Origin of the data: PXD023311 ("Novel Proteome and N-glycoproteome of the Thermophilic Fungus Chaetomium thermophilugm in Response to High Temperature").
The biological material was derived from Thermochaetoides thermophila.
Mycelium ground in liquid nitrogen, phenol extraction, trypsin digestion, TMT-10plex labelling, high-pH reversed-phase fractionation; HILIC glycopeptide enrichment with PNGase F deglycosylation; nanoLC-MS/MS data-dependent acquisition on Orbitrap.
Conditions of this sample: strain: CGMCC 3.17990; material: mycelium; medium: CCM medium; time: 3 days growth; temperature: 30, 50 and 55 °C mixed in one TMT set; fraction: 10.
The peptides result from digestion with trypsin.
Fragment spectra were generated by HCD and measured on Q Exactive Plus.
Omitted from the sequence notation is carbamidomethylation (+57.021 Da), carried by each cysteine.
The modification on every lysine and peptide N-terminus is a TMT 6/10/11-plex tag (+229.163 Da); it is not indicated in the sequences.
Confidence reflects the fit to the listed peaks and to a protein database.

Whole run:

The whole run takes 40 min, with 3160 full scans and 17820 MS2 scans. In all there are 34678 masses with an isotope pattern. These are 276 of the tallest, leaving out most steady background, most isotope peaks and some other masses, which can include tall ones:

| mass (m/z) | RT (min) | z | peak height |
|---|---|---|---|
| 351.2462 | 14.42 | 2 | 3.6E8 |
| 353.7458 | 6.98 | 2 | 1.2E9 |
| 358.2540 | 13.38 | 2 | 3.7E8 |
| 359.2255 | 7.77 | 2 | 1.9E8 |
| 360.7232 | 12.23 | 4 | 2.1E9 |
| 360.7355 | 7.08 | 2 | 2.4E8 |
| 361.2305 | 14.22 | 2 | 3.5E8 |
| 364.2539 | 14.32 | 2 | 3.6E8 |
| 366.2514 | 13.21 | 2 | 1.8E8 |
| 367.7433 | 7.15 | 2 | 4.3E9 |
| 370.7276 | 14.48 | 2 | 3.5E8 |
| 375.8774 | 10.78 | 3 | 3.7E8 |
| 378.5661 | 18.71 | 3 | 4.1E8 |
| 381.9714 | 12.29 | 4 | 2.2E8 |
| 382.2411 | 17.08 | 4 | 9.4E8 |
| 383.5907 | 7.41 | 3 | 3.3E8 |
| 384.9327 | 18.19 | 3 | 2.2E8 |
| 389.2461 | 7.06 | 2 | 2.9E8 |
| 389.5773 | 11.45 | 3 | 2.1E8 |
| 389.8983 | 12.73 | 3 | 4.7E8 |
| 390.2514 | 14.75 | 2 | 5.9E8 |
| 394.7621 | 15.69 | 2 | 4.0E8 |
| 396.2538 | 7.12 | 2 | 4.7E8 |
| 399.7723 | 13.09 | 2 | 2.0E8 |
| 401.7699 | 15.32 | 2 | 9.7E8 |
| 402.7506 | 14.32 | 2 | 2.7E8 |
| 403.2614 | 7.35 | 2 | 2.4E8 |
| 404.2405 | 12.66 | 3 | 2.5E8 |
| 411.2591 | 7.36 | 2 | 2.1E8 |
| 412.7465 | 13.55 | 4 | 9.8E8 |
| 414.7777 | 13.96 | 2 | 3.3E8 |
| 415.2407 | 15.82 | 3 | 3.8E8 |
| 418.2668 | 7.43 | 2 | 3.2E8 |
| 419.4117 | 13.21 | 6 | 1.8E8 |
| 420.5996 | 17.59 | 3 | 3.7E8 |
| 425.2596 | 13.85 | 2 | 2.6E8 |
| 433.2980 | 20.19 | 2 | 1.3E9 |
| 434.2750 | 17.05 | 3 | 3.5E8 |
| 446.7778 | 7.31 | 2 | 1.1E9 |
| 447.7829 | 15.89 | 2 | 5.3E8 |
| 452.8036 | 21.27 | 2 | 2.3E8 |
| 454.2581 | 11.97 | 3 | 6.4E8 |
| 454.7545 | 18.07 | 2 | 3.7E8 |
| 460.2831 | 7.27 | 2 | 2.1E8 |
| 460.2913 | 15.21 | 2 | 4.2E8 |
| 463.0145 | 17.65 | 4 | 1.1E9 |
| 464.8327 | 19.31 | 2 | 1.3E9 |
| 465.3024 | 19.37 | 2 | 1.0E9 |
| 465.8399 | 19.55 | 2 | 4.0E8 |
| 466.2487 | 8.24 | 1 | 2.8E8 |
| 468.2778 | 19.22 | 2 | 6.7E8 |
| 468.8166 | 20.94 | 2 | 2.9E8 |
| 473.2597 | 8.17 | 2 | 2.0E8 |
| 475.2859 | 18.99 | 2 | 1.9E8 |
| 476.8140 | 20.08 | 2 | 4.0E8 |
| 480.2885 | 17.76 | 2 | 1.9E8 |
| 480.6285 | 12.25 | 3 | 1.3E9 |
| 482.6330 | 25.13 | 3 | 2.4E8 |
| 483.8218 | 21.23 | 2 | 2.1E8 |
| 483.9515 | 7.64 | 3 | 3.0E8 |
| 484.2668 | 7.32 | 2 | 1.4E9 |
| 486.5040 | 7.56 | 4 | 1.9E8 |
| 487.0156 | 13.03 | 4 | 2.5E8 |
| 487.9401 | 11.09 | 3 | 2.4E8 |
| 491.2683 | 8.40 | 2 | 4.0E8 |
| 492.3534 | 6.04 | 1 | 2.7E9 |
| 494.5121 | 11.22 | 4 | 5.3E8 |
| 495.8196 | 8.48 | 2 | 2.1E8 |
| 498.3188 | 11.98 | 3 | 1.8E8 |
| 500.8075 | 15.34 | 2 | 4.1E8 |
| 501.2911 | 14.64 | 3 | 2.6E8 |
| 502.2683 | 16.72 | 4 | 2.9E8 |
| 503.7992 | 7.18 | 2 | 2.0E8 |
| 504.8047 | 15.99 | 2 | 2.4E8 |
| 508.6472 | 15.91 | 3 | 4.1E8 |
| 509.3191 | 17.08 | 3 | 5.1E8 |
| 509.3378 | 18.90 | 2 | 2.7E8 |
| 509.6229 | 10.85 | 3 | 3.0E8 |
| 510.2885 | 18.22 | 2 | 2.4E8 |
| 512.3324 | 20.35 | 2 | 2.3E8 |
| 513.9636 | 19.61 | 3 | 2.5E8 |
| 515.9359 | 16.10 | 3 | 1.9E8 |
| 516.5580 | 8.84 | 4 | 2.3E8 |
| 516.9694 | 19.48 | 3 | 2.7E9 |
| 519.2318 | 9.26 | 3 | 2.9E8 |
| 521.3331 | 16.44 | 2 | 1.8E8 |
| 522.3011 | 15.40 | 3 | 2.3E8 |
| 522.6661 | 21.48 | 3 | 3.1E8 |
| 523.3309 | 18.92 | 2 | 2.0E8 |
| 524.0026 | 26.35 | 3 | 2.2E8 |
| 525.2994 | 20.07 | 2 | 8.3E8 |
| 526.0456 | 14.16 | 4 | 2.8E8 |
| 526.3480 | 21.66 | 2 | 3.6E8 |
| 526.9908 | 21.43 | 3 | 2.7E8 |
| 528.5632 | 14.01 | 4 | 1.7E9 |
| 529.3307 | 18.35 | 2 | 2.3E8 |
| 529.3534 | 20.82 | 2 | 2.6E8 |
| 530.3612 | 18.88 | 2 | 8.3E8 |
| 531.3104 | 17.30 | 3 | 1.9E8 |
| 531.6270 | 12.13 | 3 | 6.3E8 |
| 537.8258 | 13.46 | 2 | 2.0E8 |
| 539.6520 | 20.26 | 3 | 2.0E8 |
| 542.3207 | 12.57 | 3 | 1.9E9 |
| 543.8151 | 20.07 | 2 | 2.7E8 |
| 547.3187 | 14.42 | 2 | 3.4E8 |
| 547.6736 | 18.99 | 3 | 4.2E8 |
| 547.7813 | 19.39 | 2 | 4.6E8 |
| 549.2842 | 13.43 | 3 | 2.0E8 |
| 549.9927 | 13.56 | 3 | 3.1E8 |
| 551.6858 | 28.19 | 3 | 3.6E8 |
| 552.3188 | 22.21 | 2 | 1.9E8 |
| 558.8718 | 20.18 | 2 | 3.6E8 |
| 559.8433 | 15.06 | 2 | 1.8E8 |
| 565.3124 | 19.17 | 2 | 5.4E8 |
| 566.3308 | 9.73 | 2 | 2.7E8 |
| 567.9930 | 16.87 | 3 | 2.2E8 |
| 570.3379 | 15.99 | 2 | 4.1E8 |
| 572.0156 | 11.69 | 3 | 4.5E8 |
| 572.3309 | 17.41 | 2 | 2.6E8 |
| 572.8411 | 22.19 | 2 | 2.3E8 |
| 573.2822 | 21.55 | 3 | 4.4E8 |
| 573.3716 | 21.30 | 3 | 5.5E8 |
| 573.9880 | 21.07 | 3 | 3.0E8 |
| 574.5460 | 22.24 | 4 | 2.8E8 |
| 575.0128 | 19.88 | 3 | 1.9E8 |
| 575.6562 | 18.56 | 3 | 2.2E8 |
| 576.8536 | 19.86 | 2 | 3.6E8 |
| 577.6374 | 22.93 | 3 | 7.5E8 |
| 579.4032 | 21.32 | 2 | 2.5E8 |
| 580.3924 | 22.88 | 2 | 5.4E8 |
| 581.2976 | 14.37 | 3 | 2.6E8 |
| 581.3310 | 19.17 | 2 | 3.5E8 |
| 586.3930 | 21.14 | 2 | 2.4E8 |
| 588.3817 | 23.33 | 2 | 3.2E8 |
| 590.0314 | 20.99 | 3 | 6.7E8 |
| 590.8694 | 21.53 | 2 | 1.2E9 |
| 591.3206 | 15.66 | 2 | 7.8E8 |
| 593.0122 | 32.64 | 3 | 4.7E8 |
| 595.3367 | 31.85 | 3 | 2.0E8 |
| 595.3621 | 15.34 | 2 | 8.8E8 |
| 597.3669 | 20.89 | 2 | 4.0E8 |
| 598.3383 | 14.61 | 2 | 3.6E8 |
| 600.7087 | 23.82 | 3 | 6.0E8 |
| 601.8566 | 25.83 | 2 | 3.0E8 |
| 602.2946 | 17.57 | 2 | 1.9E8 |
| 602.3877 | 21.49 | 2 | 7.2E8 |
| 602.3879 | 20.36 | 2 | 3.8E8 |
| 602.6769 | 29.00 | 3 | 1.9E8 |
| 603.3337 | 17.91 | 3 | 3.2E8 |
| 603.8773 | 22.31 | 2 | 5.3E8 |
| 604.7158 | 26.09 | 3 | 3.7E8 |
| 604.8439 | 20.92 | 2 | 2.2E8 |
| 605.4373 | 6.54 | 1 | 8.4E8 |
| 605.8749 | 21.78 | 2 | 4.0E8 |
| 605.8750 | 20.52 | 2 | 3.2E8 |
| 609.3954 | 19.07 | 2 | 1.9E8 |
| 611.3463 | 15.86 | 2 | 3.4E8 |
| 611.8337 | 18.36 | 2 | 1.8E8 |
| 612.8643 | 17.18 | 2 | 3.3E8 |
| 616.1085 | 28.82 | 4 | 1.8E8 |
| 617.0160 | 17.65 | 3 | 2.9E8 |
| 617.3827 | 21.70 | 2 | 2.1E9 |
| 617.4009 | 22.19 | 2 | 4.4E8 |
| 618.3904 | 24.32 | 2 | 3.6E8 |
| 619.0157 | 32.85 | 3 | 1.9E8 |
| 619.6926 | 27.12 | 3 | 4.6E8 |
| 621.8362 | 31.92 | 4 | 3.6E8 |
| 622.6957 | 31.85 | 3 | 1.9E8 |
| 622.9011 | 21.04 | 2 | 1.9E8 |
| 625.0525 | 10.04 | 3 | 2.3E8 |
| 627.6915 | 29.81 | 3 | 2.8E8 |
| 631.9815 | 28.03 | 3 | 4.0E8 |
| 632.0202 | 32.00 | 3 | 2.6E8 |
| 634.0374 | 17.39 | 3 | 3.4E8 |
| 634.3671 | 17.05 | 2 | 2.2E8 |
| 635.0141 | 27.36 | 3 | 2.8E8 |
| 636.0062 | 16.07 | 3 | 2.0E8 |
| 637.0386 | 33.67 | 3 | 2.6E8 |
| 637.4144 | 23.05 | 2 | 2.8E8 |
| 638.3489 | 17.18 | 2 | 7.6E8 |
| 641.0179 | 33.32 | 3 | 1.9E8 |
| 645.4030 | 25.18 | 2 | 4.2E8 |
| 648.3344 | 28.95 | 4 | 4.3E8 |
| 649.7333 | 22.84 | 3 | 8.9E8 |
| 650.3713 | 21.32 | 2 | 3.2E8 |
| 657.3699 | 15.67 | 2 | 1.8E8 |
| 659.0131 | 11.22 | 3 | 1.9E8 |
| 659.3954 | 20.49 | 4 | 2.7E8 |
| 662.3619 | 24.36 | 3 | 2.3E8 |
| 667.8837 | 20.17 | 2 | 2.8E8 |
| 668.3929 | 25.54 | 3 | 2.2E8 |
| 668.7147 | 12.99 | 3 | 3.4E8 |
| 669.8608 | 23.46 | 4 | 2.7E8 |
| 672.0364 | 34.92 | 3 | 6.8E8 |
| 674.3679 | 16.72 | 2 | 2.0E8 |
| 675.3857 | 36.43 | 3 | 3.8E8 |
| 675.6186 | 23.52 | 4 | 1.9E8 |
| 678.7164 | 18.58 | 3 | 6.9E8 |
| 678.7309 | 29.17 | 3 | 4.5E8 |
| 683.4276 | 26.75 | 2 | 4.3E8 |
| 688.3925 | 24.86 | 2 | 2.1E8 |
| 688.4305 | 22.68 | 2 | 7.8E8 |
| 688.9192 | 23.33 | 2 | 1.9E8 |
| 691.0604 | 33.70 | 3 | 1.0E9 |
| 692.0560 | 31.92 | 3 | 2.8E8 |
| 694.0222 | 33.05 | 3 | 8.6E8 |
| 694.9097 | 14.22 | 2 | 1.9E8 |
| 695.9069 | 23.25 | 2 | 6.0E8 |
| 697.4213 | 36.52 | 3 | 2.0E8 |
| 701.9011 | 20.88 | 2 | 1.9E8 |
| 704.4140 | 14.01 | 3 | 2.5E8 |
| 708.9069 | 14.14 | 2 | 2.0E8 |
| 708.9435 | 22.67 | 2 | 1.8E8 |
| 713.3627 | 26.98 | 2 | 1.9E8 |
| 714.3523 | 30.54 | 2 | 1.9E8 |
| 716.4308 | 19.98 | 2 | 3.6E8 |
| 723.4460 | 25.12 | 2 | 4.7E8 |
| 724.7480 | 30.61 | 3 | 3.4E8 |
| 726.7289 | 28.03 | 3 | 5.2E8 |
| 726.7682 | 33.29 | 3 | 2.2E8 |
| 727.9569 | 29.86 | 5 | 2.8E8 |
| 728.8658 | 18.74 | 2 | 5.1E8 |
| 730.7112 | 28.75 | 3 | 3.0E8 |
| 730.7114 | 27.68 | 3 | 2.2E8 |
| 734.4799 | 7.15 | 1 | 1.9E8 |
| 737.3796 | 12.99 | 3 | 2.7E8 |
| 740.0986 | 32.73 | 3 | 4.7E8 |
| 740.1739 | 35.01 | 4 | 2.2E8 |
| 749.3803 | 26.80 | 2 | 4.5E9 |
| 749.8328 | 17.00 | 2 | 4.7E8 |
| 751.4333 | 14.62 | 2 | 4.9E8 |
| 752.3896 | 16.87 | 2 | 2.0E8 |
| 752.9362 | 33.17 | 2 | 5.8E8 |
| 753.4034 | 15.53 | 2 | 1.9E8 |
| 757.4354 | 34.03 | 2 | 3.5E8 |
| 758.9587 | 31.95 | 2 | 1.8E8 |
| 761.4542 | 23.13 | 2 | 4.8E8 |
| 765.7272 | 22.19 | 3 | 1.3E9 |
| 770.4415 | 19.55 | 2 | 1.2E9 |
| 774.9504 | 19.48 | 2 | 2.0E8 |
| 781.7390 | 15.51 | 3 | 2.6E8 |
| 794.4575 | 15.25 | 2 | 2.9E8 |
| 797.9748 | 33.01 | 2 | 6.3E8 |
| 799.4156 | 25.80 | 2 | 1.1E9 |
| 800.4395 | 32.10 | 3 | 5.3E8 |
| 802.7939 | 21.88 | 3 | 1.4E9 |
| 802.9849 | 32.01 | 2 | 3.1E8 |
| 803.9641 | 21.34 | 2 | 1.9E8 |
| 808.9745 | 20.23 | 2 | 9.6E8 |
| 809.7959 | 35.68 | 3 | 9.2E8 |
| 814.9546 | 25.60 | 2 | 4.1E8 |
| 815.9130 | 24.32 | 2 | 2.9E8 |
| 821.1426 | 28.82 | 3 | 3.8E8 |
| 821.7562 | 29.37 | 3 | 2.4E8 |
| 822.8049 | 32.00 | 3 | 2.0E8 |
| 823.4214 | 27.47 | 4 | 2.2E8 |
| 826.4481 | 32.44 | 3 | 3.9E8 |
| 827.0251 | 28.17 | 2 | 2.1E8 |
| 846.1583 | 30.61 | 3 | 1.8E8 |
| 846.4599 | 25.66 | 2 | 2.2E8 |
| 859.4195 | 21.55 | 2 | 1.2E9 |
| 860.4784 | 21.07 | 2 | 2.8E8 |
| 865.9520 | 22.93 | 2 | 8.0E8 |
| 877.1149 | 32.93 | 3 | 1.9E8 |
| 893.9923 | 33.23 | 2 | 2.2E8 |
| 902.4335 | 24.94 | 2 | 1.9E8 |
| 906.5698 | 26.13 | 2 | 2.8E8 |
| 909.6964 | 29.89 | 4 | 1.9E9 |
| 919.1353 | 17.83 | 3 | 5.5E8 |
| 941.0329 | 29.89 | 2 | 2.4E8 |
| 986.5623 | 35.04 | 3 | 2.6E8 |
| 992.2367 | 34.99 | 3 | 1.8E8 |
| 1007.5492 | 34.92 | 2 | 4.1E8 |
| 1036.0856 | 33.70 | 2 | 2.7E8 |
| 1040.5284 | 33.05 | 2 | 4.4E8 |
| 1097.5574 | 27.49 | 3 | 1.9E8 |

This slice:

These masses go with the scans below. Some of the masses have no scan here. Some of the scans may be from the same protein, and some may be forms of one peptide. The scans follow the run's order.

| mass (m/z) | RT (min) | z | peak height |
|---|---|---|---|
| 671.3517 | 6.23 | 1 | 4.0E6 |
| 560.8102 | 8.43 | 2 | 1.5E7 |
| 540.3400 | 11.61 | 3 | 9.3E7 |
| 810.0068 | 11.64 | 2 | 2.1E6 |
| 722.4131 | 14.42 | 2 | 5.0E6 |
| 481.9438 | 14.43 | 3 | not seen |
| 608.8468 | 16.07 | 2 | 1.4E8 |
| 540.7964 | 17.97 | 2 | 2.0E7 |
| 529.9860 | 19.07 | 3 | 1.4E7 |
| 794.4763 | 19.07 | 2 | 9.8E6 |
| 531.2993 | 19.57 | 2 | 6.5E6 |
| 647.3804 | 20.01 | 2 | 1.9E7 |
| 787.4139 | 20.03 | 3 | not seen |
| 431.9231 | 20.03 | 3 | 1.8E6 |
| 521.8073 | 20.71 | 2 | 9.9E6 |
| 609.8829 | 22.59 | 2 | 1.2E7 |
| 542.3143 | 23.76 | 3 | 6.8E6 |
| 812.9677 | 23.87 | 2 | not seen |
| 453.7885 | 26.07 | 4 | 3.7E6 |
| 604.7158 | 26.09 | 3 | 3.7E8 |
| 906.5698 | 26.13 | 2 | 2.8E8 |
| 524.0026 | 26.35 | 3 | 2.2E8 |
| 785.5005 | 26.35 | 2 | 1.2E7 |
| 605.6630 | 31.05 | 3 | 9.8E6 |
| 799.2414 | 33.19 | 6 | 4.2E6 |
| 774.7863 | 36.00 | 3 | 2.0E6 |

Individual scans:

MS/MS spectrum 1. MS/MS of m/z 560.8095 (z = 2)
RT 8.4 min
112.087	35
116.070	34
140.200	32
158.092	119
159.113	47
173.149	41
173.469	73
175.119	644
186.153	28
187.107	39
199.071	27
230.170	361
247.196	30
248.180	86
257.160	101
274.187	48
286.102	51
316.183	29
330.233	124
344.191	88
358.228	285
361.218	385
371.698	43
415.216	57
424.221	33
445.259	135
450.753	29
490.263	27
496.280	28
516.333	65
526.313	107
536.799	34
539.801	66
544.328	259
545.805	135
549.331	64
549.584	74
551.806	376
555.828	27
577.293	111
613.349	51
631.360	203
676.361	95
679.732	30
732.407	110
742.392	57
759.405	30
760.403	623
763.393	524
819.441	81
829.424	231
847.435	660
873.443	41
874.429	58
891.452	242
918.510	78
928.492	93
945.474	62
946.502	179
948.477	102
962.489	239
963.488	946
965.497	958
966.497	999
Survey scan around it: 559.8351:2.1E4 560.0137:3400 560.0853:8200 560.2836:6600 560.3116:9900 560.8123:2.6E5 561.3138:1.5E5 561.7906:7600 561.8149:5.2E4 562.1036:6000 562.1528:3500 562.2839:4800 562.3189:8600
Peptide: QSVSESVR (secure, 99%)
Source protein: Nucleoporin NUP170 (NUP170, G0S7B6, Chaetomium thermophilum)
Ions assigned: 112.087 immonium R-NH3, 158.092 y1-NH3, 159.113 internal-SV-CO, 175.119 y1, 187.107 internal-SV, 230.170 whole tag, 257.160 y2-NH3, 274.187 y2, 330.233 a1, 344.191 y3-NH3, 358.228 b1, 361.218 y3, 445.259 b2, 490.263 y4, 516.333 a3, 526.313 b3-H2O, 544.328 b3, 551.806 p-H2O++, 577.293 y5, 613.349 b4-H2O, 631.360 b4, 676.361 y6, 732.407 a5, 742.392 b5-H2O, 760.403 b5, 763.393 y7, 819.441 a6, 829.424 b6-H2O, 847.435 b6, 918.510 a7, 928.492 b7-H2O, 946.502 b7

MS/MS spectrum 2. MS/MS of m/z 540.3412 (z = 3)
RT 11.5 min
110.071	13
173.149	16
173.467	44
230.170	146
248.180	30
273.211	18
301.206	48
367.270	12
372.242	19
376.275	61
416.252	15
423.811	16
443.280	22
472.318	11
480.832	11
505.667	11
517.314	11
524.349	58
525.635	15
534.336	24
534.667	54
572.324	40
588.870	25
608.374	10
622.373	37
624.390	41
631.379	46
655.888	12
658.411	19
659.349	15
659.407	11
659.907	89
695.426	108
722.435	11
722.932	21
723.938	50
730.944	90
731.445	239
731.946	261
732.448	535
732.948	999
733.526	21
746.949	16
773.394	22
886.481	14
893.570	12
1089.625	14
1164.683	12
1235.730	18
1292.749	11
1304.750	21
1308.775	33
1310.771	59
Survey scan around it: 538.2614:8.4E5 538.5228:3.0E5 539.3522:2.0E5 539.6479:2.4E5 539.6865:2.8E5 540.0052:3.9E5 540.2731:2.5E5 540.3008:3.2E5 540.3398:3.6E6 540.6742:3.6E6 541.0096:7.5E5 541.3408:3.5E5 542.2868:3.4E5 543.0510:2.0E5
Peptide: AAAESNLKK (secure, 99%)
Source protein: aldehyde dehydrogenase (NAD(+)) (CTHT_0006570, G0RYG1, Chaetomium thermophilum)
Ions assigned: 230.170 whole tag, 273.211 a1, 301.206 b1, 367.270 y2++, 372.242 b2, 376.275 y1, 423.811 y3++, 443.280 b3, 472.318 y4-NH3++, 480.832 y4++, 524.349 y5++, 534.336 p-H2O+++, 534.667 p-NH3+++, 572.324 b4, 588.870 y6++, 622.373 b8++, 624.390 y7++, 659.349 b5, 659.907 y8++, 733.526 y2, 773.394 b6, 886.481 b7

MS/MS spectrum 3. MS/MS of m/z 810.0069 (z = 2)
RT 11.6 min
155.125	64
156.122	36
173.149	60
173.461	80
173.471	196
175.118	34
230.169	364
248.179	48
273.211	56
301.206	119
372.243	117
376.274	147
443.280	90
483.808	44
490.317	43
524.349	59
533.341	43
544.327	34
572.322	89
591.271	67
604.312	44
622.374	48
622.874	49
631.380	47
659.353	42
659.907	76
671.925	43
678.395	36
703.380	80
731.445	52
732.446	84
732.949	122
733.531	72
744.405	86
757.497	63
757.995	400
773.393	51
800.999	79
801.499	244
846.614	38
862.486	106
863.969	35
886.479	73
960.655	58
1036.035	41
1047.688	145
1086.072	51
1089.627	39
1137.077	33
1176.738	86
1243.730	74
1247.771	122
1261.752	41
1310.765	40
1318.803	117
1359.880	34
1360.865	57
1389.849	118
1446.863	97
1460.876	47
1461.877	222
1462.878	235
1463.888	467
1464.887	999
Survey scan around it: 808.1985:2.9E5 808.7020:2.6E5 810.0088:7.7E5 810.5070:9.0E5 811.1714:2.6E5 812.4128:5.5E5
Same neutral mass as scan 2, in a different charge state and at about the same time. Recurring here: that scan's b5, b6, b7, b8++, y1, y2, y5++ and y8++.
Peptide: AAAESNLKK (secure, 99%)
Source protein: aldehyde dehydrogenase (NAD(+)) (CTHT_0006570, G0RYG1, Chaetomium thermophilum)
Ions assigned: 230.169 whole tag, 273.211 a1, 301.206 b1, 372.243 b2, 376.274 y1, 443.280 b3, 524.349 y5++, 544.327 a4, 572.322 b4, 622.374 b8++, 622.874 b8++ 13C, 659.353 b5, 659.907 y8++, 733.531 y2, 773.393 b6, 800.999 p-H2O++, 801.499 p-NH3++, 846.614 y3, 886.479 b7, 960.655 y4, 1047.688 y5, 1176.738 y6, 1243.730 b8, 1247.771 y7, 1318.803 y8

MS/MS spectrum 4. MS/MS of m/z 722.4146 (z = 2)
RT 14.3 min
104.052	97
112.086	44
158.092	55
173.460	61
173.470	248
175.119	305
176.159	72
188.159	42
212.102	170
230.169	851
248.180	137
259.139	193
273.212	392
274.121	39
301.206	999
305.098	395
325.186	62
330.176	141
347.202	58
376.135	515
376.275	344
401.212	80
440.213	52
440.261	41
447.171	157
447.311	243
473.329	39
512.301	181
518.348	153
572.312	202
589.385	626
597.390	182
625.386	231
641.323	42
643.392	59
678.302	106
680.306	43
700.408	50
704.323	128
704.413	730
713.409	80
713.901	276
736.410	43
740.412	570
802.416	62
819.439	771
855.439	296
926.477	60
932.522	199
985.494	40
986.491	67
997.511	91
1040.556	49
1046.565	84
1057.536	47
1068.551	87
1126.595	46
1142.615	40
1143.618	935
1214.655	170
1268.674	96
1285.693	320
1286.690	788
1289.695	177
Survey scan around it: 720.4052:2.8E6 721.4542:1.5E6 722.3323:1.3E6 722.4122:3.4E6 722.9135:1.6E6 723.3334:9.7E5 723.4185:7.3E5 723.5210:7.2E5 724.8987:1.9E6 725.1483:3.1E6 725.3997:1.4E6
Peptide: APNIN(deam)DAAAK (secure, 99%)
Source protein: Putative pyridoxal phosphate binding protein (CTHT_0003130, G0RZJ0, Chaetomium thermophilum)
Ions assigned: 212.102 internal-PN, 230.169 whole tag, 273.212 a1, 301.206 b1, 325.186 internal-PNI, 376.275 y1, 440.213 internal-PNIN(deam), 447.311 y2, 512.301 b3, 518.348 y3, 572.312 y9++, 589.385 y4, 597.390 a4, 625.386 b4, 704.413 y5, 713.409 p-H2O++, 713.901 p-NH3++, 740.412 b5, 802.416 y6-NH3, 819.439 y6, 855.439 b6, 926.477 b7, 932.522 y7, 997.511 b8, 1040.556 a9, 1046.565 y8, 1068.551 b9, 1126.595 y9-NH3, 1143.618 y9

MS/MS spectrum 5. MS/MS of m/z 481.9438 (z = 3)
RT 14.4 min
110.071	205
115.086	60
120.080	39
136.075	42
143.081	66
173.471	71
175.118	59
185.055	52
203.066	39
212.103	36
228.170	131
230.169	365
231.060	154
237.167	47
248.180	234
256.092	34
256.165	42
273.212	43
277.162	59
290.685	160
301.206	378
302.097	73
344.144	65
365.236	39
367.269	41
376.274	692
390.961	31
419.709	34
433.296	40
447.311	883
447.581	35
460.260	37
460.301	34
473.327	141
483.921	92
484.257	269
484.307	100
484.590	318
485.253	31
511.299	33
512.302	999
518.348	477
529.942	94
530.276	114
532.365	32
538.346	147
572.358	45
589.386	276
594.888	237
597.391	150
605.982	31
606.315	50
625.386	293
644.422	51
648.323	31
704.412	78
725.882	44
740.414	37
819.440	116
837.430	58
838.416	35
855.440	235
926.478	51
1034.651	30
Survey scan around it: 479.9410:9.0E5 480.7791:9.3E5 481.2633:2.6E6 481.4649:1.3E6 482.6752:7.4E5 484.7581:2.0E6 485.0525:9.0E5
Same neutral mass as scan 4, in a different charge state and at about the same time. Shared peaks include scan 4's b6, b7, y1, y2, y3, y4, y5 and y6.
Peptide: APNIN(deam)DAAAK (secure, 99%)
Source protein: Putative pyridoxal phosphate binding protein (CTHT_0003130, G0RZJ0, Chaetomium thermophilum)
Ions assigned: 115.086 internal-AA-CO, 143.081 internal-AA, 203.066 internal-N(deam)D-CO, 212.103 internal-PN, 230.169 whole tag, 231.060 internal-N(deam)D, 273.212 a1, 301.206 b1, 302.097 internal-N(deam)DA, 344.144 internal-IN(deam)D, 376.274 y1, 447.311 y2, 484.307 a3, 512.302 b3, 518.348 y3, 572.358 y4-NH3, 589.386 y4, 597.391 a4, 625.386 b4, 704.412 y5, 740.414 b5, 819.440 y6, 837.430 b6-H2O, 838.416 b6-NH3, 855.440 b6, 926.478 b7

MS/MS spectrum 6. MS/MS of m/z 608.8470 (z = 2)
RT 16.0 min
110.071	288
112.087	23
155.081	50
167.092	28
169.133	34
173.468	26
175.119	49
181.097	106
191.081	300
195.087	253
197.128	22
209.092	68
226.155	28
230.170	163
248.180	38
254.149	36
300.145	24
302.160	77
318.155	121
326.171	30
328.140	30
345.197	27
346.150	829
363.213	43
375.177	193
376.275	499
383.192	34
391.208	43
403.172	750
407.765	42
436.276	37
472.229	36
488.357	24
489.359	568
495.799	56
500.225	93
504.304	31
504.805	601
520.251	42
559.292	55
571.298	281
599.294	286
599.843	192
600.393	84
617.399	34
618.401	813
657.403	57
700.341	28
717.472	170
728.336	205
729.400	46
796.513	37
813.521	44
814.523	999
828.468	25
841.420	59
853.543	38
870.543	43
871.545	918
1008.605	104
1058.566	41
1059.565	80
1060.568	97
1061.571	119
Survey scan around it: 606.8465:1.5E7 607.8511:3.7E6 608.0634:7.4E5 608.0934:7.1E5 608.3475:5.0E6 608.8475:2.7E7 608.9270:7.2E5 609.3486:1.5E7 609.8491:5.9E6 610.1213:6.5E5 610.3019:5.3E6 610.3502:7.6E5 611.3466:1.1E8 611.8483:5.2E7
Peptide: none found

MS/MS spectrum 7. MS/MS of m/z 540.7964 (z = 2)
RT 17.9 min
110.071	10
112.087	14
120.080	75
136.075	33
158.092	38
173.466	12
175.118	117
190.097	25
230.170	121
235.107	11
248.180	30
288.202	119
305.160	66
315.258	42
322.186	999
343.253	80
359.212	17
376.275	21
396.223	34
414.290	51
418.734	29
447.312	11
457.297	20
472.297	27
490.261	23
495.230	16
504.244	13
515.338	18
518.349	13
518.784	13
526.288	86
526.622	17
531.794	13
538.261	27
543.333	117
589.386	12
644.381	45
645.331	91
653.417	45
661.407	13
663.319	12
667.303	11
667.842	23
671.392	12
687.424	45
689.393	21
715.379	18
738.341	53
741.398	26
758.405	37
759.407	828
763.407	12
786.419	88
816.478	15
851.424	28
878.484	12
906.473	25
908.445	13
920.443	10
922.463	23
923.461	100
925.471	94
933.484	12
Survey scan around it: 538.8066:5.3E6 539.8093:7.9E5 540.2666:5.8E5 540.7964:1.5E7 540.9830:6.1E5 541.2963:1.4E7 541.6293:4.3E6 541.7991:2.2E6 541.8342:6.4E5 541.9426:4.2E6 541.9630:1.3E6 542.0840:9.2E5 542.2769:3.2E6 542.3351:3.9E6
Peptide: LAETDFR (secure, 98%)
Source protein: Nucleoporin NUP170 (NUP170, G0S7B6, Chaetomium thermophilum)
Ions assigned: 112.087 immonium R-NH3, 120.080 immonium F, 158.092 y1-NH3, 175.118 y1, 230.170 whole tag, 305.160 y2-NH3, 315.258 a1, 322.186 y2, 343.253 b1, 414.290 b2, 515.338 a3, 531.794 p-H2O++, 538.261 y4, 543.333 b3, 644.381 b4, 667.303 y5, 738.341 y6, 741.398 b5-H2O, 759.407 b5, 878.484 a6, 906.473 b6

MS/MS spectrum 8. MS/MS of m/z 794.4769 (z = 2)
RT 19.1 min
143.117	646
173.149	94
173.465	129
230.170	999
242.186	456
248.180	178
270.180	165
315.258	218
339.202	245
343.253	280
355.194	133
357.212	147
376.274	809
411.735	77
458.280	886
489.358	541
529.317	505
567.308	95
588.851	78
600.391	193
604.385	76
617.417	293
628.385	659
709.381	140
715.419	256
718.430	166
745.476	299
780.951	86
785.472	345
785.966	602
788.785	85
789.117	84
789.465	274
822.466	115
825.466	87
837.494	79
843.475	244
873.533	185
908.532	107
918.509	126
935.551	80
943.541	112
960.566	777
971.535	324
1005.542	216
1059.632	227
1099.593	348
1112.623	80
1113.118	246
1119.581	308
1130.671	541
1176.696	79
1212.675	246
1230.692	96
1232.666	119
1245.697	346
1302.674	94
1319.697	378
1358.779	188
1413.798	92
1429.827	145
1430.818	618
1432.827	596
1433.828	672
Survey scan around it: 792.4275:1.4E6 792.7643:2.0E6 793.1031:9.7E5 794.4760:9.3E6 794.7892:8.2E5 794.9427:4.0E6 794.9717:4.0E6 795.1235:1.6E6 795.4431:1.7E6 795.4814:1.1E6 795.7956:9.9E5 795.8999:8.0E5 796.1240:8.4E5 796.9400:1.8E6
Peptide: LDAVSQQQLK (secure, 99%)
Source protein: Nucleoporin NUP170 (NUP170, G0S7B6, Chaetomium thermophilum)
Ions assigned: 230.170 whole tag, 315.258 a1, 343.253 b1, 376.274 y1, 458.280 b2, 489.358 y2, 529.317 b3, 600.391 y3-NH3, 617.417 y3, 628.385 b4, 715.419 b5, 745.476 y4, 785.472 p-H2O++, 785.966 p-NH3++, 825.466 b6-H2O, 843.475 b6, 873.533 y5, 943.541 y6-NH3, 960.566 y6, 971.535 b7, 1059.632 y7, 1099.593 b8, 1130.671 y8, 1212.675 b9, 1245.697 y9
Probable co-eluting peptide: AHEAAILAAEAEENKK [z=3] - 567.308 b3, 709.381 b5, 822.466 b6, 935.551 b7, 1176.696 y6

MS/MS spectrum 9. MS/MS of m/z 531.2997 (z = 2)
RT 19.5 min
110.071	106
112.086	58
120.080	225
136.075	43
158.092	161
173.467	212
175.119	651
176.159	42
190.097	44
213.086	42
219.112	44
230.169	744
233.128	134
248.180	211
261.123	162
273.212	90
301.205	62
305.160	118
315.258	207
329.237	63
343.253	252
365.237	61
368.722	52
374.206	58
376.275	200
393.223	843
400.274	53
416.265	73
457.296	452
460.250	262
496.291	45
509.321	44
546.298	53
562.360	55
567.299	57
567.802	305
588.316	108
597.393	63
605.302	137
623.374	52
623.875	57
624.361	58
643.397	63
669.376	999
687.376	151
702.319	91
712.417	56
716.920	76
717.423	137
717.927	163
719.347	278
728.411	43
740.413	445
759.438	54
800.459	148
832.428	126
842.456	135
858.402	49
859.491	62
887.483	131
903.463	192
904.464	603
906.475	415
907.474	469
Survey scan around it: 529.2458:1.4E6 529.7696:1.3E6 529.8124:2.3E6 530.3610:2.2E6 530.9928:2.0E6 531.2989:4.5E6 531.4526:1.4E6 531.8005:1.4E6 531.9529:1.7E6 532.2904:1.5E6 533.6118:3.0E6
Peptide: INPDAFR (probable, 95%)
Source protein: Mediator of RNA polymerase II transcription subunit 17 (MED17, G0S1R5, Chaetomium thermophilum)
Ions assigned: 112.086 immonium R-NH3, 120.080 immonium F, 158.092 y1-NH3, 175.119 y1, 213.086 internal-PD, 219.112 internal-AF, 230.169 whole tag, 305.160 y2-NH3, 315.258 a1, 343.253 b1, 393.223 y3, 457.296 b2, 605.302 y5, 669.376 b4, 702.319 y6-NH3, 712.417 a5, 719.347 y6, 740.413 b5, 859.491 a6, 887.483 b6

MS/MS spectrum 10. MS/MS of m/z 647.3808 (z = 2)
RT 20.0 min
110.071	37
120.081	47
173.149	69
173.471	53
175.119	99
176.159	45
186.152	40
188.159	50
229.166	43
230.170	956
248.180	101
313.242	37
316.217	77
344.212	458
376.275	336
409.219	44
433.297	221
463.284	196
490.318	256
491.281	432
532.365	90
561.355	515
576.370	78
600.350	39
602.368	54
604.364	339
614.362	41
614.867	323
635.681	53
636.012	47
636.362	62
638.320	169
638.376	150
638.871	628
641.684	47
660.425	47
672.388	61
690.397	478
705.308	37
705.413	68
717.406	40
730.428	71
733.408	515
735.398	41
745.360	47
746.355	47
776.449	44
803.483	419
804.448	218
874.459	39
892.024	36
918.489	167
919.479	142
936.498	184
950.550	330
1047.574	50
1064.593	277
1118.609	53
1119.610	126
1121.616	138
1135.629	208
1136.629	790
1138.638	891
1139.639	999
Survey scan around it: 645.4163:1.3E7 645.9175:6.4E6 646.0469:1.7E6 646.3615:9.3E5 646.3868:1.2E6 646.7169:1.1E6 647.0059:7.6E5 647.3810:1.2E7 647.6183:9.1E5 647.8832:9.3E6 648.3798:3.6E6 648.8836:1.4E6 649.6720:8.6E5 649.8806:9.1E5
Peptide: NFLEANK (secure, 99%)
Source protein: Nucleoporin NUP170 (NUP170, G0S7B6, Chaetomium thermophilum)
Ions assigned: 120.081 immonium F, 230.170 whole tag, 316.217 a1, 344.212 b1, 376.275 y1, 463.284 a2, 490.318 y2, 491.281 b2, 561.355 y3, 576.370 a3, 604.364 b3, 638.376 p-H2O++, 638.871 p-NH3++, 672.388 y4-H2O, 690.397 y4, 705.413 a4, 733.408 b4, 776.449 a5, 803.483 y5, 804.448 b5, 918.489 b6, 950.550 y6

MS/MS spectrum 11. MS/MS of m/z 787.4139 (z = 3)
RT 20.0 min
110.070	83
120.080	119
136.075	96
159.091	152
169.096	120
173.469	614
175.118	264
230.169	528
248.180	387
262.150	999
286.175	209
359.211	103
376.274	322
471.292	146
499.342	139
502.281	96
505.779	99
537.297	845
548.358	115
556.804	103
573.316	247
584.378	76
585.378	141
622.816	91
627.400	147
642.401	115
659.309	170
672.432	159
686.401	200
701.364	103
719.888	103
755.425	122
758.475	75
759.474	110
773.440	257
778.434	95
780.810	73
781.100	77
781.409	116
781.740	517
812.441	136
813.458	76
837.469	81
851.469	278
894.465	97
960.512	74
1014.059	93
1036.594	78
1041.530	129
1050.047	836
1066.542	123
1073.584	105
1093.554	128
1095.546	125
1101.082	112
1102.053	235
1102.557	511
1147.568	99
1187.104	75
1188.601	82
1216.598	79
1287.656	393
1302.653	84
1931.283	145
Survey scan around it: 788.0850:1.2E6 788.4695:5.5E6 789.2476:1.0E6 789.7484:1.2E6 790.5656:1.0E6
Peptide: GNTALSWVNDGKPANDSR (secure, 99%)
Source protein: Nucleoporin NUP170 (NUP170, G0S7B6, Chaetomium thermophilum)
Ions assigned: 159.091 immonium W, 169.096 internal-PA, 175.118 y1, 230.169 whole tag, 262.150 y2, 286.175 internal-TAL, 502.281 b3, 537.297 y8++, 573.316 b4, 659.309 y6, 686.401 b5, 701.364 y11++, 755.425 b6-H2O, 773.440 b6, 781.409 p-H2O+++, 781.740 p-NH3+++, 851.469 b12++, 894.465 y14++, 1041.530 b16-NH3++, 1050.047 b16++, 1073.584 y8, 1093.554 b17++, 1188.601 y9, 1287.656 b10, 1302.653 y10

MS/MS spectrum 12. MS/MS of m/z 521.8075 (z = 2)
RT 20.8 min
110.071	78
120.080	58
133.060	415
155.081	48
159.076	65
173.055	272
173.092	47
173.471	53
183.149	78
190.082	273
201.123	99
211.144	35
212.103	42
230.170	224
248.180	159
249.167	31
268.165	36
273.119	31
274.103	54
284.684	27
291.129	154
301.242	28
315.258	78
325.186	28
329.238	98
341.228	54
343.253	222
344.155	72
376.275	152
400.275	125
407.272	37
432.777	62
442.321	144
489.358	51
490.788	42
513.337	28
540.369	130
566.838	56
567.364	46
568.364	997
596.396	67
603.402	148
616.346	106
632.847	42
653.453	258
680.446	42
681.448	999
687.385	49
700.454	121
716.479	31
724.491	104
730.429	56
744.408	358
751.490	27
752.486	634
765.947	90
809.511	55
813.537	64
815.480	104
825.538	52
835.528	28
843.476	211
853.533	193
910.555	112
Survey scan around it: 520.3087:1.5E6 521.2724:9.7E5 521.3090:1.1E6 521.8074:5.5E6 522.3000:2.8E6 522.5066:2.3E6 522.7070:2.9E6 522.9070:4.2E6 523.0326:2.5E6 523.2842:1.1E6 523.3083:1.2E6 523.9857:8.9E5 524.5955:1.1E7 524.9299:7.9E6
Peptide: IGPALATGN (secure, 99%)
Source protein: aldehyde dehydrogenase (NAD(+)) (CTHT_0006570, G0RYG1, Chaetomium thermophilum)
Ions assigned: 133.060 y1, 155.081 internal-GP, 159.076 internal-TG, 173.055 y2-NH3, 173.092 internal-AT, 190.082 y2, 230.170 whole tag, 273.119 y3-H2O, 274.103 y3-NH3, 291.129 y3, 315.258 a1, 343.253 b1, 344.155 y4-H2O, 400.275 b2, 540.369 a4, 568.364 b4, 653.453 a5, 681.448 b5, 724.491 a6, 752.486 b6, 825.538 a7, 835.528 b7-H2O, 853.533 b7, 910.555 b8

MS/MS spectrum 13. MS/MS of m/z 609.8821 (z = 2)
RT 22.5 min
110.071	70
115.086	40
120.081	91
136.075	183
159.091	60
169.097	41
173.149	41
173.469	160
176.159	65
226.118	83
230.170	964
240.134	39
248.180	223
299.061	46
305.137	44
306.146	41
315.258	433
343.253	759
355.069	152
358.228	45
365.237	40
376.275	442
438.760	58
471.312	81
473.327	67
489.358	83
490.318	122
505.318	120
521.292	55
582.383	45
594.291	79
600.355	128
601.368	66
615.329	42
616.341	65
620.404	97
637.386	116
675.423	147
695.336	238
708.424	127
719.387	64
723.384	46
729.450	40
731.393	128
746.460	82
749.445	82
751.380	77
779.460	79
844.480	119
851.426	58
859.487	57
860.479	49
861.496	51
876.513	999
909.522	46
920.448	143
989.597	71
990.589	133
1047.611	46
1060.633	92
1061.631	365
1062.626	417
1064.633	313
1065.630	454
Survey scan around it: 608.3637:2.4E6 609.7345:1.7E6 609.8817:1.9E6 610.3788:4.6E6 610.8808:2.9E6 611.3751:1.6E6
Peptide: LPAAFNK (secure, 99%)
Source protein: Putative pyridoxal phosphate binding protein (CTHT_0003130, G0RZJ0, Chaetomium thermophilum)
Ions assigned: 120.081 immonium F, 230.170 whole tag, 240.134 internal-PAA, 315.258 a1, 343.253 b1, 376.275 y1, 438.760 y6++, 490.318 y2, 582.383 b4, 601.368 p-NH3++, 637.386 y3, 708.424 y4, 729.450 b5, 779.460 y5, 859.487 y6-NH3, 876.513 y6

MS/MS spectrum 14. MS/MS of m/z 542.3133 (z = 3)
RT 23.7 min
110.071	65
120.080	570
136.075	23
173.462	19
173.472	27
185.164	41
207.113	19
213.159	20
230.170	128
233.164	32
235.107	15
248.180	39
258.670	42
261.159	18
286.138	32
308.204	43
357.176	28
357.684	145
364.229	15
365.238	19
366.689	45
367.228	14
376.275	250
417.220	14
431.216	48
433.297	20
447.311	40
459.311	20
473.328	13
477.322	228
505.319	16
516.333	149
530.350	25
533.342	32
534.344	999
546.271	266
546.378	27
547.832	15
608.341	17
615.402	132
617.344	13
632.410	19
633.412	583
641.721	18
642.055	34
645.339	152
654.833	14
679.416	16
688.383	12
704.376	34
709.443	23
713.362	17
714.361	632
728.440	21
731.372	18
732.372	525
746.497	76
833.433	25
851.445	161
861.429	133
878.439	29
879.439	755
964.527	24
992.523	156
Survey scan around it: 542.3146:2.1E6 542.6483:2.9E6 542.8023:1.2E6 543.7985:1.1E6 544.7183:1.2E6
Peptide: GGSDVSFIVGTK (secure, 99%)
Source protein: Nucleoporin NUP170 (NUP170, G0S7B6, Chaetomium thermophilum)
Ions assigned: 120.080 immonium F, 185.164 internal-IV-CO, 207.113 internal-SF-CO, 213.159 internal-IV, 230.170 whole tag, 233.164 internal-FI-CO, 235.107 internal-SF, 258.670 y3-H2O++, 261.159 internal-FI, 308.204 y4-H2O++, 365.238 y5-NH3++, 376.275 y1, 459.311 y2-H2O, 477.322 y2, 516.333 y3-H2O, 534.344 y3, 546.271 b4, 615.402 y4-H2O, 617.344 a5, 633.412 y4, 645.339 b5, 704.376 a6, 714.361 b6-H2O, 732.372 b6, 746.497 y5, 851.445 a7, 861.429 b7-H2O, 879.439 b7, 964.527 a8, 992.523 b8

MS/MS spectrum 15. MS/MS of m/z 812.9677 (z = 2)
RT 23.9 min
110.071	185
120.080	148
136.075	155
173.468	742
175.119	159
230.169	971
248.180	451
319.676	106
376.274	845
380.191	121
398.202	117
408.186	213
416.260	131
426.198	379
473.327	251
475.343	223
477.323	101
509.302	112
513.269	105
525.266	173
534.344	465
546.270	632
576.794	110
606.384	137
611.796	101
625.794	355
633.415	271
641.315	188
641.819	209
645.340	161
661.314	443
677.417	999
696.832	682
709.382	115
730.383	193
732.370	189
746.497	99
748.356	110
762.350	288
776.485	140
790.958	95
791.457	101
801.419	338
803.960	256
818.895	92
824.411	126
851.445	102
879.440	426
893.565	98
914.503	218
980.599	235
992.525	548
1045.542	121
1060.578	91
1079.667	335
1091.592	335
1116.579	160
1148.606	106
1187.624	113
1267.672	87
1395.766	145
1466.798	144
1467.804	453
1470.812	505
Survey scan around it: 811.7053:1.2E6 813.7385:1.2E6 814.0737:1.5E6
The same neutral mass as scan 14, in a different charge state and at about the same time. Recurring here: scan 14's b6, b7, b8, y1, y2, y3, y4 and y5.
Peptide: GGSDVSFIVGTK (secure, 99%)
Source protein: Nucleoporin NUP170 (NUP170, G0S7B6, Chaetomium thermophilum)
Ions assigned: 120.080 immonium F, 230.169 whole tag, 376.274 y1, 477.323 y2, 534.344 y3, 546.270 b4, 633.415 y4, 645.340 b5, 732.370 b6, 746.497 y5, 803.960 p-H2O++, 851.445 a7, 879.440 b7, 893.565 y6, 980.599 y7, 992.525 b8, 1079.667 y8, 1091.592 b9, 1148.606 b10
Probable co-eluting peptide: ADRDESSPYAAMLAAQDVAAR [z=3] - 175.119 y1, 416.260 y4, 730.383 y7, 801.419 y8, 914.503 y9, 1045.542 y10, 1116.579 y11, 1187.624 y12

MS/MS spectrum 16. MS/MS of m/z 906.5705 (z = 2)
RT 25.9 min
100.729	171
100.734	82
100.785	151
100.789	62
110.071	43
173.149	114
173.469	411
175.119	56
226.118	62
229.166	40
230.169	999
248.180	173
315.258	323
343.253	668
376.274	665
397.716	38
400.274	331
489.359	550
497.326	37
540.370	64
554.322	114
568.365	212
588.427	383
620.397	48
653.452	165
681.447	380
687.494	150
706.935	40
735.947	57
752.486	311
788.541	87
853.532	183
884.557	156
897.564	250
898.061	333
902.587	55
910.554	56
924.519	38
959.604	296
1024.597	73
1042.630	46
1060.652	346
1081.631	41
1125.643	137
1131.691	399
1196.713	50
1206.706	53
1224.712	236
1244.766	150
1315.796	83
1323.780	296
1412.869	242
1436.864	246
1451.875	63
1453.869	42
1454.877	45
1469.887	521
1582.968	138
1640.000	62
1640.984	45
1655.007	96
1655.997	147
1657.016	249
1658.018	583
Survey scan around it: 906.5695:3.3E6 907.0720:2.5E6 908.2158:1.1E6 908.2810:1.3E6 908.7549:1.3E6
Against scan 12, this peptide measures about 769.53 Da heavier. Shared peaks include scan 12's b1, b2, b4, b5, b6, b7 and b8. Shifted by that mass: scan 12's y1 to 902.587 (y6 here), y2 to 959.604 (y7 here), y3 to 1060.652 (y8 here).
Peptide: IGPALATGNTVVLK (secure, 99%)
Source protein: aldehyde dehydrogenase (NAD(+)) (CTHT_0006570, G0RYG1, Chaetomium thermophilum)
Ions assigned: 226.118 internal-GPA, 230.169 whole tag, 315.258 a1, 343.253 b1, 376.274 y1, 400.274 b2, 489.359 y2, 497.326 b3, 540.370 a4, 568.365 b4, 588.427 y3, 653.452 a5, 681.447 b5, 687.494 y4, 706.935 y12++, 752.486 b6, 788.541 y5, 853.532 b7, 897.564 p-H2O++, 898.061 p-NH3++, 902.587 y6, 910.554 b8, 959.604 y7, 1024.597 b9, 1060.652 y8, 1125.643 b10, 1131.691 y9, 1196.713 a11, 1206.706 b11-H2O, 1224.712 b11, 1244.766 y10, 1323.780 b12, 1412.869 y12, 1436.864 b13, 1451.875 y13-H2O, 1469.887 y13

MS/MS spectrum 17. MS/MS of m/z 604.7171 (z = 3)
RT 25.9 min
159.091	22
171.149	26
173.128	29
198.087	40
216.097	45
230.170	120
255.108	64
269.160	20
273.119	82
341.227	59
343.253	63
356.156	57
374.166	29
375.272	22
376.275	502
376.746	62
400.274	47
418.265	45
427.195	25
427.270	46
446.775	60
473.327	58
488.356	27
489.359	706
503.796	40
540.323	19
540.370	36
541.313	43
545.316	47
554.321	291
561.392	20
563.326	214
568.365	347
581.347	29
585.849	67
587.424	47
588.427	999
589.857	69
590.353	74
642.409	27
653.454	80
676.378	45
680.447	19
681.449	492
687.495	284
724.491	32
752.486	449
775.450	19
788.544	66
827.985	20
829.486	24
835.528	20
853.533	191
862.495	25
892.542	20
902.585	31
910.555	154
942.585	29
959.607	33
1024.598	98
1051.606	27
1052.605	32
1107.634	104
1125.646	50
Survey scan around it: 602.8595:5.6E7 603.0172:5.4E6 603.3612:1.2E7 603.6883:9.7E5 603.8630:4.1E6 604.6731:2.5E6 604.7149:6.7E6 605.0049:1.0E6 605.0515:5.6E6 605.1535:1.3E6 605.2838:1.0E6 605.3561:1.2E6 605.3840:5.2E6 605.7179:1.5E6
Same neutral mass as scan 16, in a different charge state and at about the same time. The peaks in common include that scan's b10, y1, y2, y3, y4, y5, y6 and y7.
Peptide: IGPALATGNTVVLK (secure, 99%)
Source protein: aldehyde dehydrogenase (NAD(+)) (CTHT_0006570, G0RYG1, Chaetomium thermophilum)
Ions assigned: 198.087 internal-NT-H2O, 216.097 internal-NT, 230.170 whole tag, 255.108 internal-TGN-H2O, 273.119 internal-TGN, 343.253 b1, 374.166 internal-TGNT, 376.275 y1, 400.274 b2, 489.359 y2, 540.370 a4, 568.365 b4, 588.427 y3, 653.454 a5, 681.449 b5, 687.495 y4, 724.491 a6, 752.486 b6, 788.544 y5, 835.528 b7-H2O, 853.533 b7, 892.542 b8-H2O, 902.585 y6, 910.555 b8, 942.585 y7-NH3, 959.607 y7, 1024.598 b9, 1107.634 b10-H2O, 1125.646 b10

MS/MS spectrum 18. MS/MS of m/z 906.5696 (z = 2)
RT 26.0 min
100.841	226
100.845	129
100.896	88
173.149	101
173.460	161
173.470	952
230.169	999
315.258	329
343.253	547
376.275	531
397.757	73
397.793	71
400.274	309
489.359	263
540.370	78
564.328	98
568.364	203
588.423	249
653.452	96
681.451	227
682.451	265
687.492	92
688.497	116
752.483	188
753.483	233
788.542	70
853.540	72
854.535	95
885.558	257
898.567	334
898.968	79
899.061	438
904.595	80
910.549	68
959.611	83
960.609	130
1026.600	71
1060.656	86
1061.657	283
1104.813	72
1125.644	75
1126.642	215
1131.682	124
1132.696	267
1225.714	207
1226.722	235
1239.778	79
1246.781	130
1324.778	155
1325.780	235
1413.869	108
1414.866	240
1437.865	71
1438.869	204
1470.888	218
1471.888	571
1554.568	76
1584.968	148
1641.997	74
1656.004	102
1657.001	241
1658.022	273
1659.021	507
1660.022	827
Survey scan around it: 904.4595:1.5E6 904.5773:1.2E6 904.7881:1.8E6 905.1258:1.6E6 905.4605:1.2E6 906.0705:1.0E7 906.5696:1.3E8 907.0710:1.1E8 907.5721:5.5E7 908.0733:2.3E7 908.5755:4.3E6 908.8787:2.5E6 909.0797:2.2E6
Same precursor as scan 16 and at about the same time. The peaks in common include that scan's y1, y2, y3, y4, y5, y7, y8 and y9.
Peptide: IGPALATGNTVVLK (secure, 99%)
Source protein: aldehyde dehydrogenase (NAD(+)) (CTHT_0006570, G0RYG1, Chaetomium thermophilum)
Ions assigned: 230.169 whole tag, 315.258 a1, 343.253 b1, 376.275 y1, 400.274 b2, 489.359 y2, 540.370 a4, 568.364 b4, 588.423 y3, 653.452 a5, 681.451 b5, 687.492 y4, 752.483 b6, 788.542 y5, 853.540 b7, 885.558 y6-NH3, 910.549 b8, 959.611 y7, 1060.656 y8, 1125.644 b10, 1131.682 y9

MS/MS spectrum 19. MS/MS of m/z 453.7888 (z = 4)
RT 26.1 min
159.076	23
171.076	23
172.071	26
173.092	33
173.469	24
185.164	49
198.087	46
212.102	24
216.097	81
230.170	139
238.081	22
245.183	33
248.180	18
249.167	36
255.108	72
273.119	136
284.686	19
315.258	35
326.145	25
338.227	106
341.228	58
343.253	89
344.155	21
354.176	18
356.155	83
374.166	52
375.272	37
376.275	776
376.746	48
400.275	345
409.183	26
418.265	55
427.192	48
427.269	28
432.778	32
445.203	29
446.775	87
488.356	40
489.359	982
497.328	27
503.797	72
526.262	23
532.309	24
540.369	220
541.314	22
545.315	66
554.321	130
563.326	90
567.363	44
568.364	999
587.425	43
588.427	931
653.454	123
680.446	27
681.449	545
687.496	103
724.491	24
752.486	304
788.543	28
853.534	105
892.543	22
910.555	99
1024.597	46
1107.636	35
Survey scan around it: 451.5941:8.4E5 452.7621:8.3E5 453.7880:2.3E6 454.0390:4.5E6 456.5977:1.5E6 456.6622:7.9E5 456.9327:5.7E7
The same neutral mass as scan 16, in a different charge state and at about the same time. The peaks in common include scan 16's b7, b8, b9, y1, y2, y3, y4 and y5.
Peptide: IGPALATGNTVVLK (secure, 99%)
Source protein: aldehyde dehydrogenase (NAD(+)) (CTHT_0006570, G0RYG1, Chaetomium thermophilum)
Ions assigned: 159.076 internal-TG, 172.071 internal-GN, 173.092 internal-AT, 198.087 internal-NT-H2O, 216.097 internal-NT, 230.170 whole tag, 245.183 y2++, 255.108 internal-TGN-H2O, 273.119 internal-TGN, 315.258 a1, 343.253 b1, 344.155 internal-ATGN, 374.166 internal-TGNT, 376.275 y1, 400.275 b2, 489.359 y2, 497.328 b3, 540.369 a4, 568.364 b4, 588.427 y3, 653.454 a5, 681.449 b5, 687.496 y4, 724.491 a6, 752.486 b6, 788.543 y5, 853.534 b7, 892.543 b8-H2O, 910.555 b8, 1024.597 b9, 1107.636 b10-H2O

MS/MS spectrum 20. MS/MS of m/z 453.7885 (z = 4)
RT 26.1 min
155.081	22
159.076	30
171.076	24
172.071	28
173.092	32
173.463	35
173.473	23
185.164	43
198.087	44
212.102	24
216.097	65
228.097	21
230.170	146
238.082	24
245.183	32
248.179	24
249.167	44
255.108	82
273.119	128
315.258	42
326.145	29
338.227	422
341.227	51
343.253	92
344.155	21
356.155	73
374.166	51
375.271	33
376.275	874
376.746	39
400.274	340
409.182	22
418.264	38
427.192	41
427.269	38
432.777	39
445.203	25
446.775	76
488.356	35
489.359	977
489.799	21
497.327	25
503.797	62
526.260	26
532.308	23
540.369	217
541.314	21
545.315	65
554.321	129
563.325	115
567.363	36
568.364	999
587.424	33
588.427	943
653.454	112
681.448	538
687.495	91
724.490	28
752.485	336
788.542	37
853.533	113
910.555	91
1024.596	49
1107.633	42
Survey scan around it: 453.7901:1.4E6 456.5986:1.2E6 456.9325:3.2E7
The same neutral mass as scan 18, in a different charge state and at about the same time. Recurring here: scan 18's b6, b7, b8, y1, y2, y3, y4 and y5.
Peptide: IGPALATGNTVVLK (secure, 99%)
Source protein: aldehyde dehydrogenase (NAD(+)) (CTHT_0006570, G0RYG1, Chaetomium thermophilum)
Ions assigned: 155.081 internal-GP, 159.076 internal-TG, 172.071 internal-GN, 173.092 internal-AT, 198.087 internal-NT-H2O, 216.097 internal-NT, 230.170 whole tag, 245.183 y2++, 255.108 internal-TGN-H2O, 273.119 internal-TGN, 315.258 a1, 343.253 b1, 344.155 internal-ATGN, 374.166 internal-TGNT, 376.275 y1, 400.274 b2, 489.359 y2, 497.327 b3, 540.369 a4, 568.364 b4, 588.427 y3, 653.454 a5, 681.448 b5, 687.495 y4, 724.490 a6, 752.485 b6, 788.542 y5, 853.533 b7, 910.555 b8, 1024.596 b9, 1107.633 b10-H2O

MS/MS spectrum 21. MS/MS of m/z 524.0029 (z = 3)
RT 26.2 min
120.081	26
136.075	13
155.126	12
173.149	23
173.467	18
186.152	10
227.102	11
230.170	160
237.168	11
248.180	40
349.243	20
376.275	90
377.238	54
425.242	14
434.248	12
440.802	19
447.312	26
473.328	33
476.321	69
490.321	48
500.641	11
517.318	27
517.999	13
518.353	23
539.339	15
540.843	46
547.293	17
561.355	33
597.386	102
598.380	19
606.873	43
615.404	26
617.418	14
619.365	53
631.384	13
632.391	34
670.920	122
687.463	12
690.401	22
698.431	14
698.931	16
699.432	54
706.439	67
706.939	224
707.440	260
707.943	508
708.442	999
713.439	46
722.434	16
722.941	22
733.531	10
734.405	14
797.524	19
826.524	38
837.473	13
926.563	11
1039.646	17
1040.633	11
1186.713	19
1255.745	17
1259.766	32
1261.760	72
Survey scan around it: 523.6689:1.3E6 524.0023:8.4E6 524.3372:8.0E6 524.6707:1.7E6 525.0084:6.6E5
Peptide: FLEAFKK (secure, 99%)
Source protein: aldehyde dehydrogenase (NAD(+)) (CTHT_0006570, G0RYG1, Chaetomium thermophilum)
Ions assigned: 120.081 immonium F, 230.170 whole tag, 349.243 a1, 376.275 y1, 377.238 b1, 440.802 y3++, 476.321 y4++, 490.321 b2, 517.999 p-H2O+++, 540.843 y5++, 597.386 y6++, 619.365 b3, 690.401 b4, 733.531 y2, 837.473 b5

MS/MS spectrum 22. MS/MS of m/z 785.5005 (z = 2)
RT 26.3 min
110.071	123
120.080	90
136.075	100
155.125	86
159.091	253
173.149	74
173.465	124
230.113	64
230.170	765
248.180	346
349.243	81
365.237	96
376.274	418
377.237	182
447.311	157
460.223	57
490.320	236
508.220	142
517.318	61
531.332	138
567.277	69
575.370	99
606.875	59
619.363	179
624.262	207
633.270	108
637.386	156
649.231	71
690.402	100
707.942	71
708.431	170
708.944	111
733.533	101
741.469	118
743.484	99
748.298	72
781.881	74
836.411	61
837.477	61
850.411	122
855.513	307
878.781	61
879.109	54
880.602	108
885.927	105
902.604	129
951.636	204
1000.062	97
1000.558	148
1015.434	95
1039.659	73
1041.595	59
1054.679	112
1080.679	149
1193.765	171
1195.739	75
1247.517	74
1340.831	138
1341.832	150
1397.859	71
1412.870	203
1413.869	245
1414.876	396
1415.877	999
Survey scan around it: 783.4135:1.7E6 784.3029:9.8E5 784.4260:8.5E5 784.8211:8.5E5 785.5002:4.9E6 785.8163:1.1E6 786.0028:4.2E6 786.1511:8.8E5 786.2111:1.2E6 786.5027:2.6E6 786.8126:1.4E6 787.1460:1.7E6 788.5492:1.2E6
Same neutral mass as scan 21, at another charge and at about the same time. Recurring here: that scan's b1, b2, b3, b4, b5, y1 and y2.
Peptide: FLEAFKK (secure, 99%)
Source protein: aldehyde dehydrogenase (NAD(+)) (CTHT_0006570, G0RYG1, Chaetomium thermophilum)
Ions assigned: 120.080 immonium F, 230.170 whole tag, 349.243 a1, 376.274 y1, 377.237 b1, 490.320 b2, 619.363 b3, 690.402 b4, 733.533 y2, 837.477 b5, 880.602 y3, 951.636 y4, 1080.679 y5, 1193.765 y6

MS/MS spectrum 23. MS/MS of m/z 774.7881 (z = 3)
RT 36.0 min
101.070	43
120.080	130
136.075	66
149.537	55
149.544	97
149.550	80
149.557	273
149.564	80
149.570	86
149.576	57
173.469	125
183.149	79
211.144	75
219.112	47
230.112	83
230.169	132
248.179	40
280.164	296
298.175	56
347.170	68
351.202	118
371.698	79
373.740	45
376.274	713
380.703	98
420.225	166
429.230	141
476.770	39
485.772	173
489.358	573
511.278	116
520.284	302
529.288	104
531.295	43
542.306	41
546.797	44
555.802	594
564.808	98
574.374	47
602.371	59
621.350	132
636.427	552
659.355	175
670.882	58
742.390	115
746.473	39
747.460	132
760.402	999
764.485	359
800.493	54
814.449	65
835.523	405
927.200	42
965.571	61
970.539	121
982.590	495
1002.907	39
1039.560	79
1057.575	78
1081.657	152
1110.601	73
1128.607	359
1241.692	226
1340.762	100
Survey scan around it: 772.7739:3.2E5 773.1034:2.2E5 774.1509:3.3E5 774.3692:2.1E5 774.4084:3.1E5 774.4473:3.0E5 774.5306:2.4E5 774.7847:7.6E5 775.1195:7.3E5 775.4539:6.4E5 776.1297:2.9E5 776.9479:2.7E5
Peptide: TAEQTPLSALVFAQFIK (secure, 99%)
Source protein: aldehyde dehydrogenase (NAD(+)) (CTHT_0006570, G0RYG1, Chaetomium thermophilum)
Ions assigned: 101.070 immonium Q, 120.080 immonium F, 183.149 internal-PL-CO, 211.144 internal-PL, 219.112 internal-FA, 230.112 internal-QT, 230.169 whole tag, 280.164 internal-PLS-H2O, 298.175 internal-PLS, 347.170 internal-FAQ, 376.274 y1, 489.358 y2, 531.295 b3, 636.427 y3, 659.355 b4, 742.390 b5-H2O, 746.473 y4-H2O, 747.460 y4-NH3, 760.402 b5, 764.485 y4, 835.523 y5, 965.571 y6-NH3, 970.539 b7, 982.590 y6, 1039.560 b8-H2O, 1057.575 b8, 1081.657 y7, 1110.601 b9-H2O, 1128.607 b9, 1241.692 b10, 1340.762 b11

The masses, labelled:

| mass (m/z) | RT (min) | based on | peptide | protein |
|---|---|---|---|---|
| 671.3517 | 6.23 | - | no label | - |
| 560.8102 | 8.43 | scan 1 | QSVSESVR | NUP170 |
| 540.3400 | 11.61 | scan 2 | AAAESNLKK | aldehyde dehydrogenase (NAD(+)) (G0RYG1) |
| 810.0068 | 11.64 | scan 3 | AAAESNLKK | aldehyde dehydrogenase (NAD(+)) (G0RYG1) |
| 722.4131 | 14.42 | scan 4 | APNIN(deam)DAAAK | Putative pyridoxal phosphate binding protein (G0RZJ0) |
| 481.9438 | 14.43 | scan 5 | APNIN(deam)DAAAK | Putative pyridoxal phosphate binding protein (G0RZJ0) |
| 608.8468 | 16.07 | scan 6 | no label | - |
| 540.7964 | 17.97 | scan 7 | LAETDFR | NUP170 |
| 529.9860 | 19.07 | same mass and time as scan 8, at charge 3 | LDAVSQQQLK | NUP170 |
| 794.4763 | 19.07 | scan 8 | LDAVSQQQLK | NUP170 |
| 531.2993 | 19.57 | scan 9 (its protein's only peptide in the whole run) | INPDAFR | MED17 (rests on one peptide) |
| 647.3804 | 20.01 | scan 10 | NFLEANK | NUP170 |
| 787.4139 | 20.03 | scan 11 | GNTALSWVNDGKPANDSR | NUP170 |
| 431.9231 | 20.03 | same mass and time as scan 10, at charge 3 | NFLEANK | NUP170 |
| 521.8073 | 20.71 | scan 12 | IGPALATGN | aldehyde dehydrogenase (NAD(+)) (G0RYG1) |
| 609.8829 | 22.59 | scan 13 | LPAAFNK | Putative pyridoxal phosphate binding protein (G0RZJ0) |
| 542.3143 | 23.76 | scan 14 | GGSDVSFIVGTK | NUP170 |
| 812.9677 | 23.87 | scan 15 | GGSDVSFIVGTK | NUP170 |
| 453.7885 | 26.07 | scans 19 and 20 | IGPALATGNTVVLK | aldehyde dehydrogenase (NAD(+)) (G0RYG1) |
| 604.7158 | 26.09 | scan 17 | IGPALATGNTVVLK | aldehyde dehydrogenase (NAD(+)) (G0RYG1) |
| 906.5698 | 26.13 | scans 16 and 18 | IGPALATGNTVVLK | aldehyde dehydrogenase (NAD(+)) (G0RYG1) |
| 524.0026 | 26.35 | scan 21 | FLEAFKK | aldehyde dehydrogenase (NAD(+)) (G0RYG1) |
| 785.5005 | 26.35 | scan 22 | FLEAFKK | aldehyde dehydrogenase (NAD(+)) (G0RYG1) |
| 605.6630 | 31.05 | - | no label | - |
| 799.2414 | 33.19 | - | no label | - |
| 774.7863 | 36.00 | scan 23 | TAEQTPLSALVFAQFIK | aldehyde dehydrogenase (NAD(+)) (G0RYG1) |

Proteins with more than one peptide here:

- Scans 1, 7, 8, 10, 11, 14 and 15: 6 peptides of Nucleoporin NUP170 (NUP170, G0S7B6, Chaetomium thermophilum). These scans cover residues 244-255, 661-668, 722-728, 789-798, 928-945 and 1035-1041 of its 1416 residues.
- Scans 2, 3, 12, 16, 17, 18, 19, 20, 21, 22 and 23: 5 peptides of aldehyde dehydrogenase (NAD(+)) (CTHT_0006570, G0RYG1, Chaetomium thermophilum). These scans cover residues 269-299, 346-354 and 408-414 of its 590 residues.
- Scans 4, 5 and 13: 2 peptides of Putative pyridoxal phosphate binding protein (CTHT_0003130, G0RZJ0, Chaetomium thermophilum). These scans cover residues 2-18 of its 420 residues.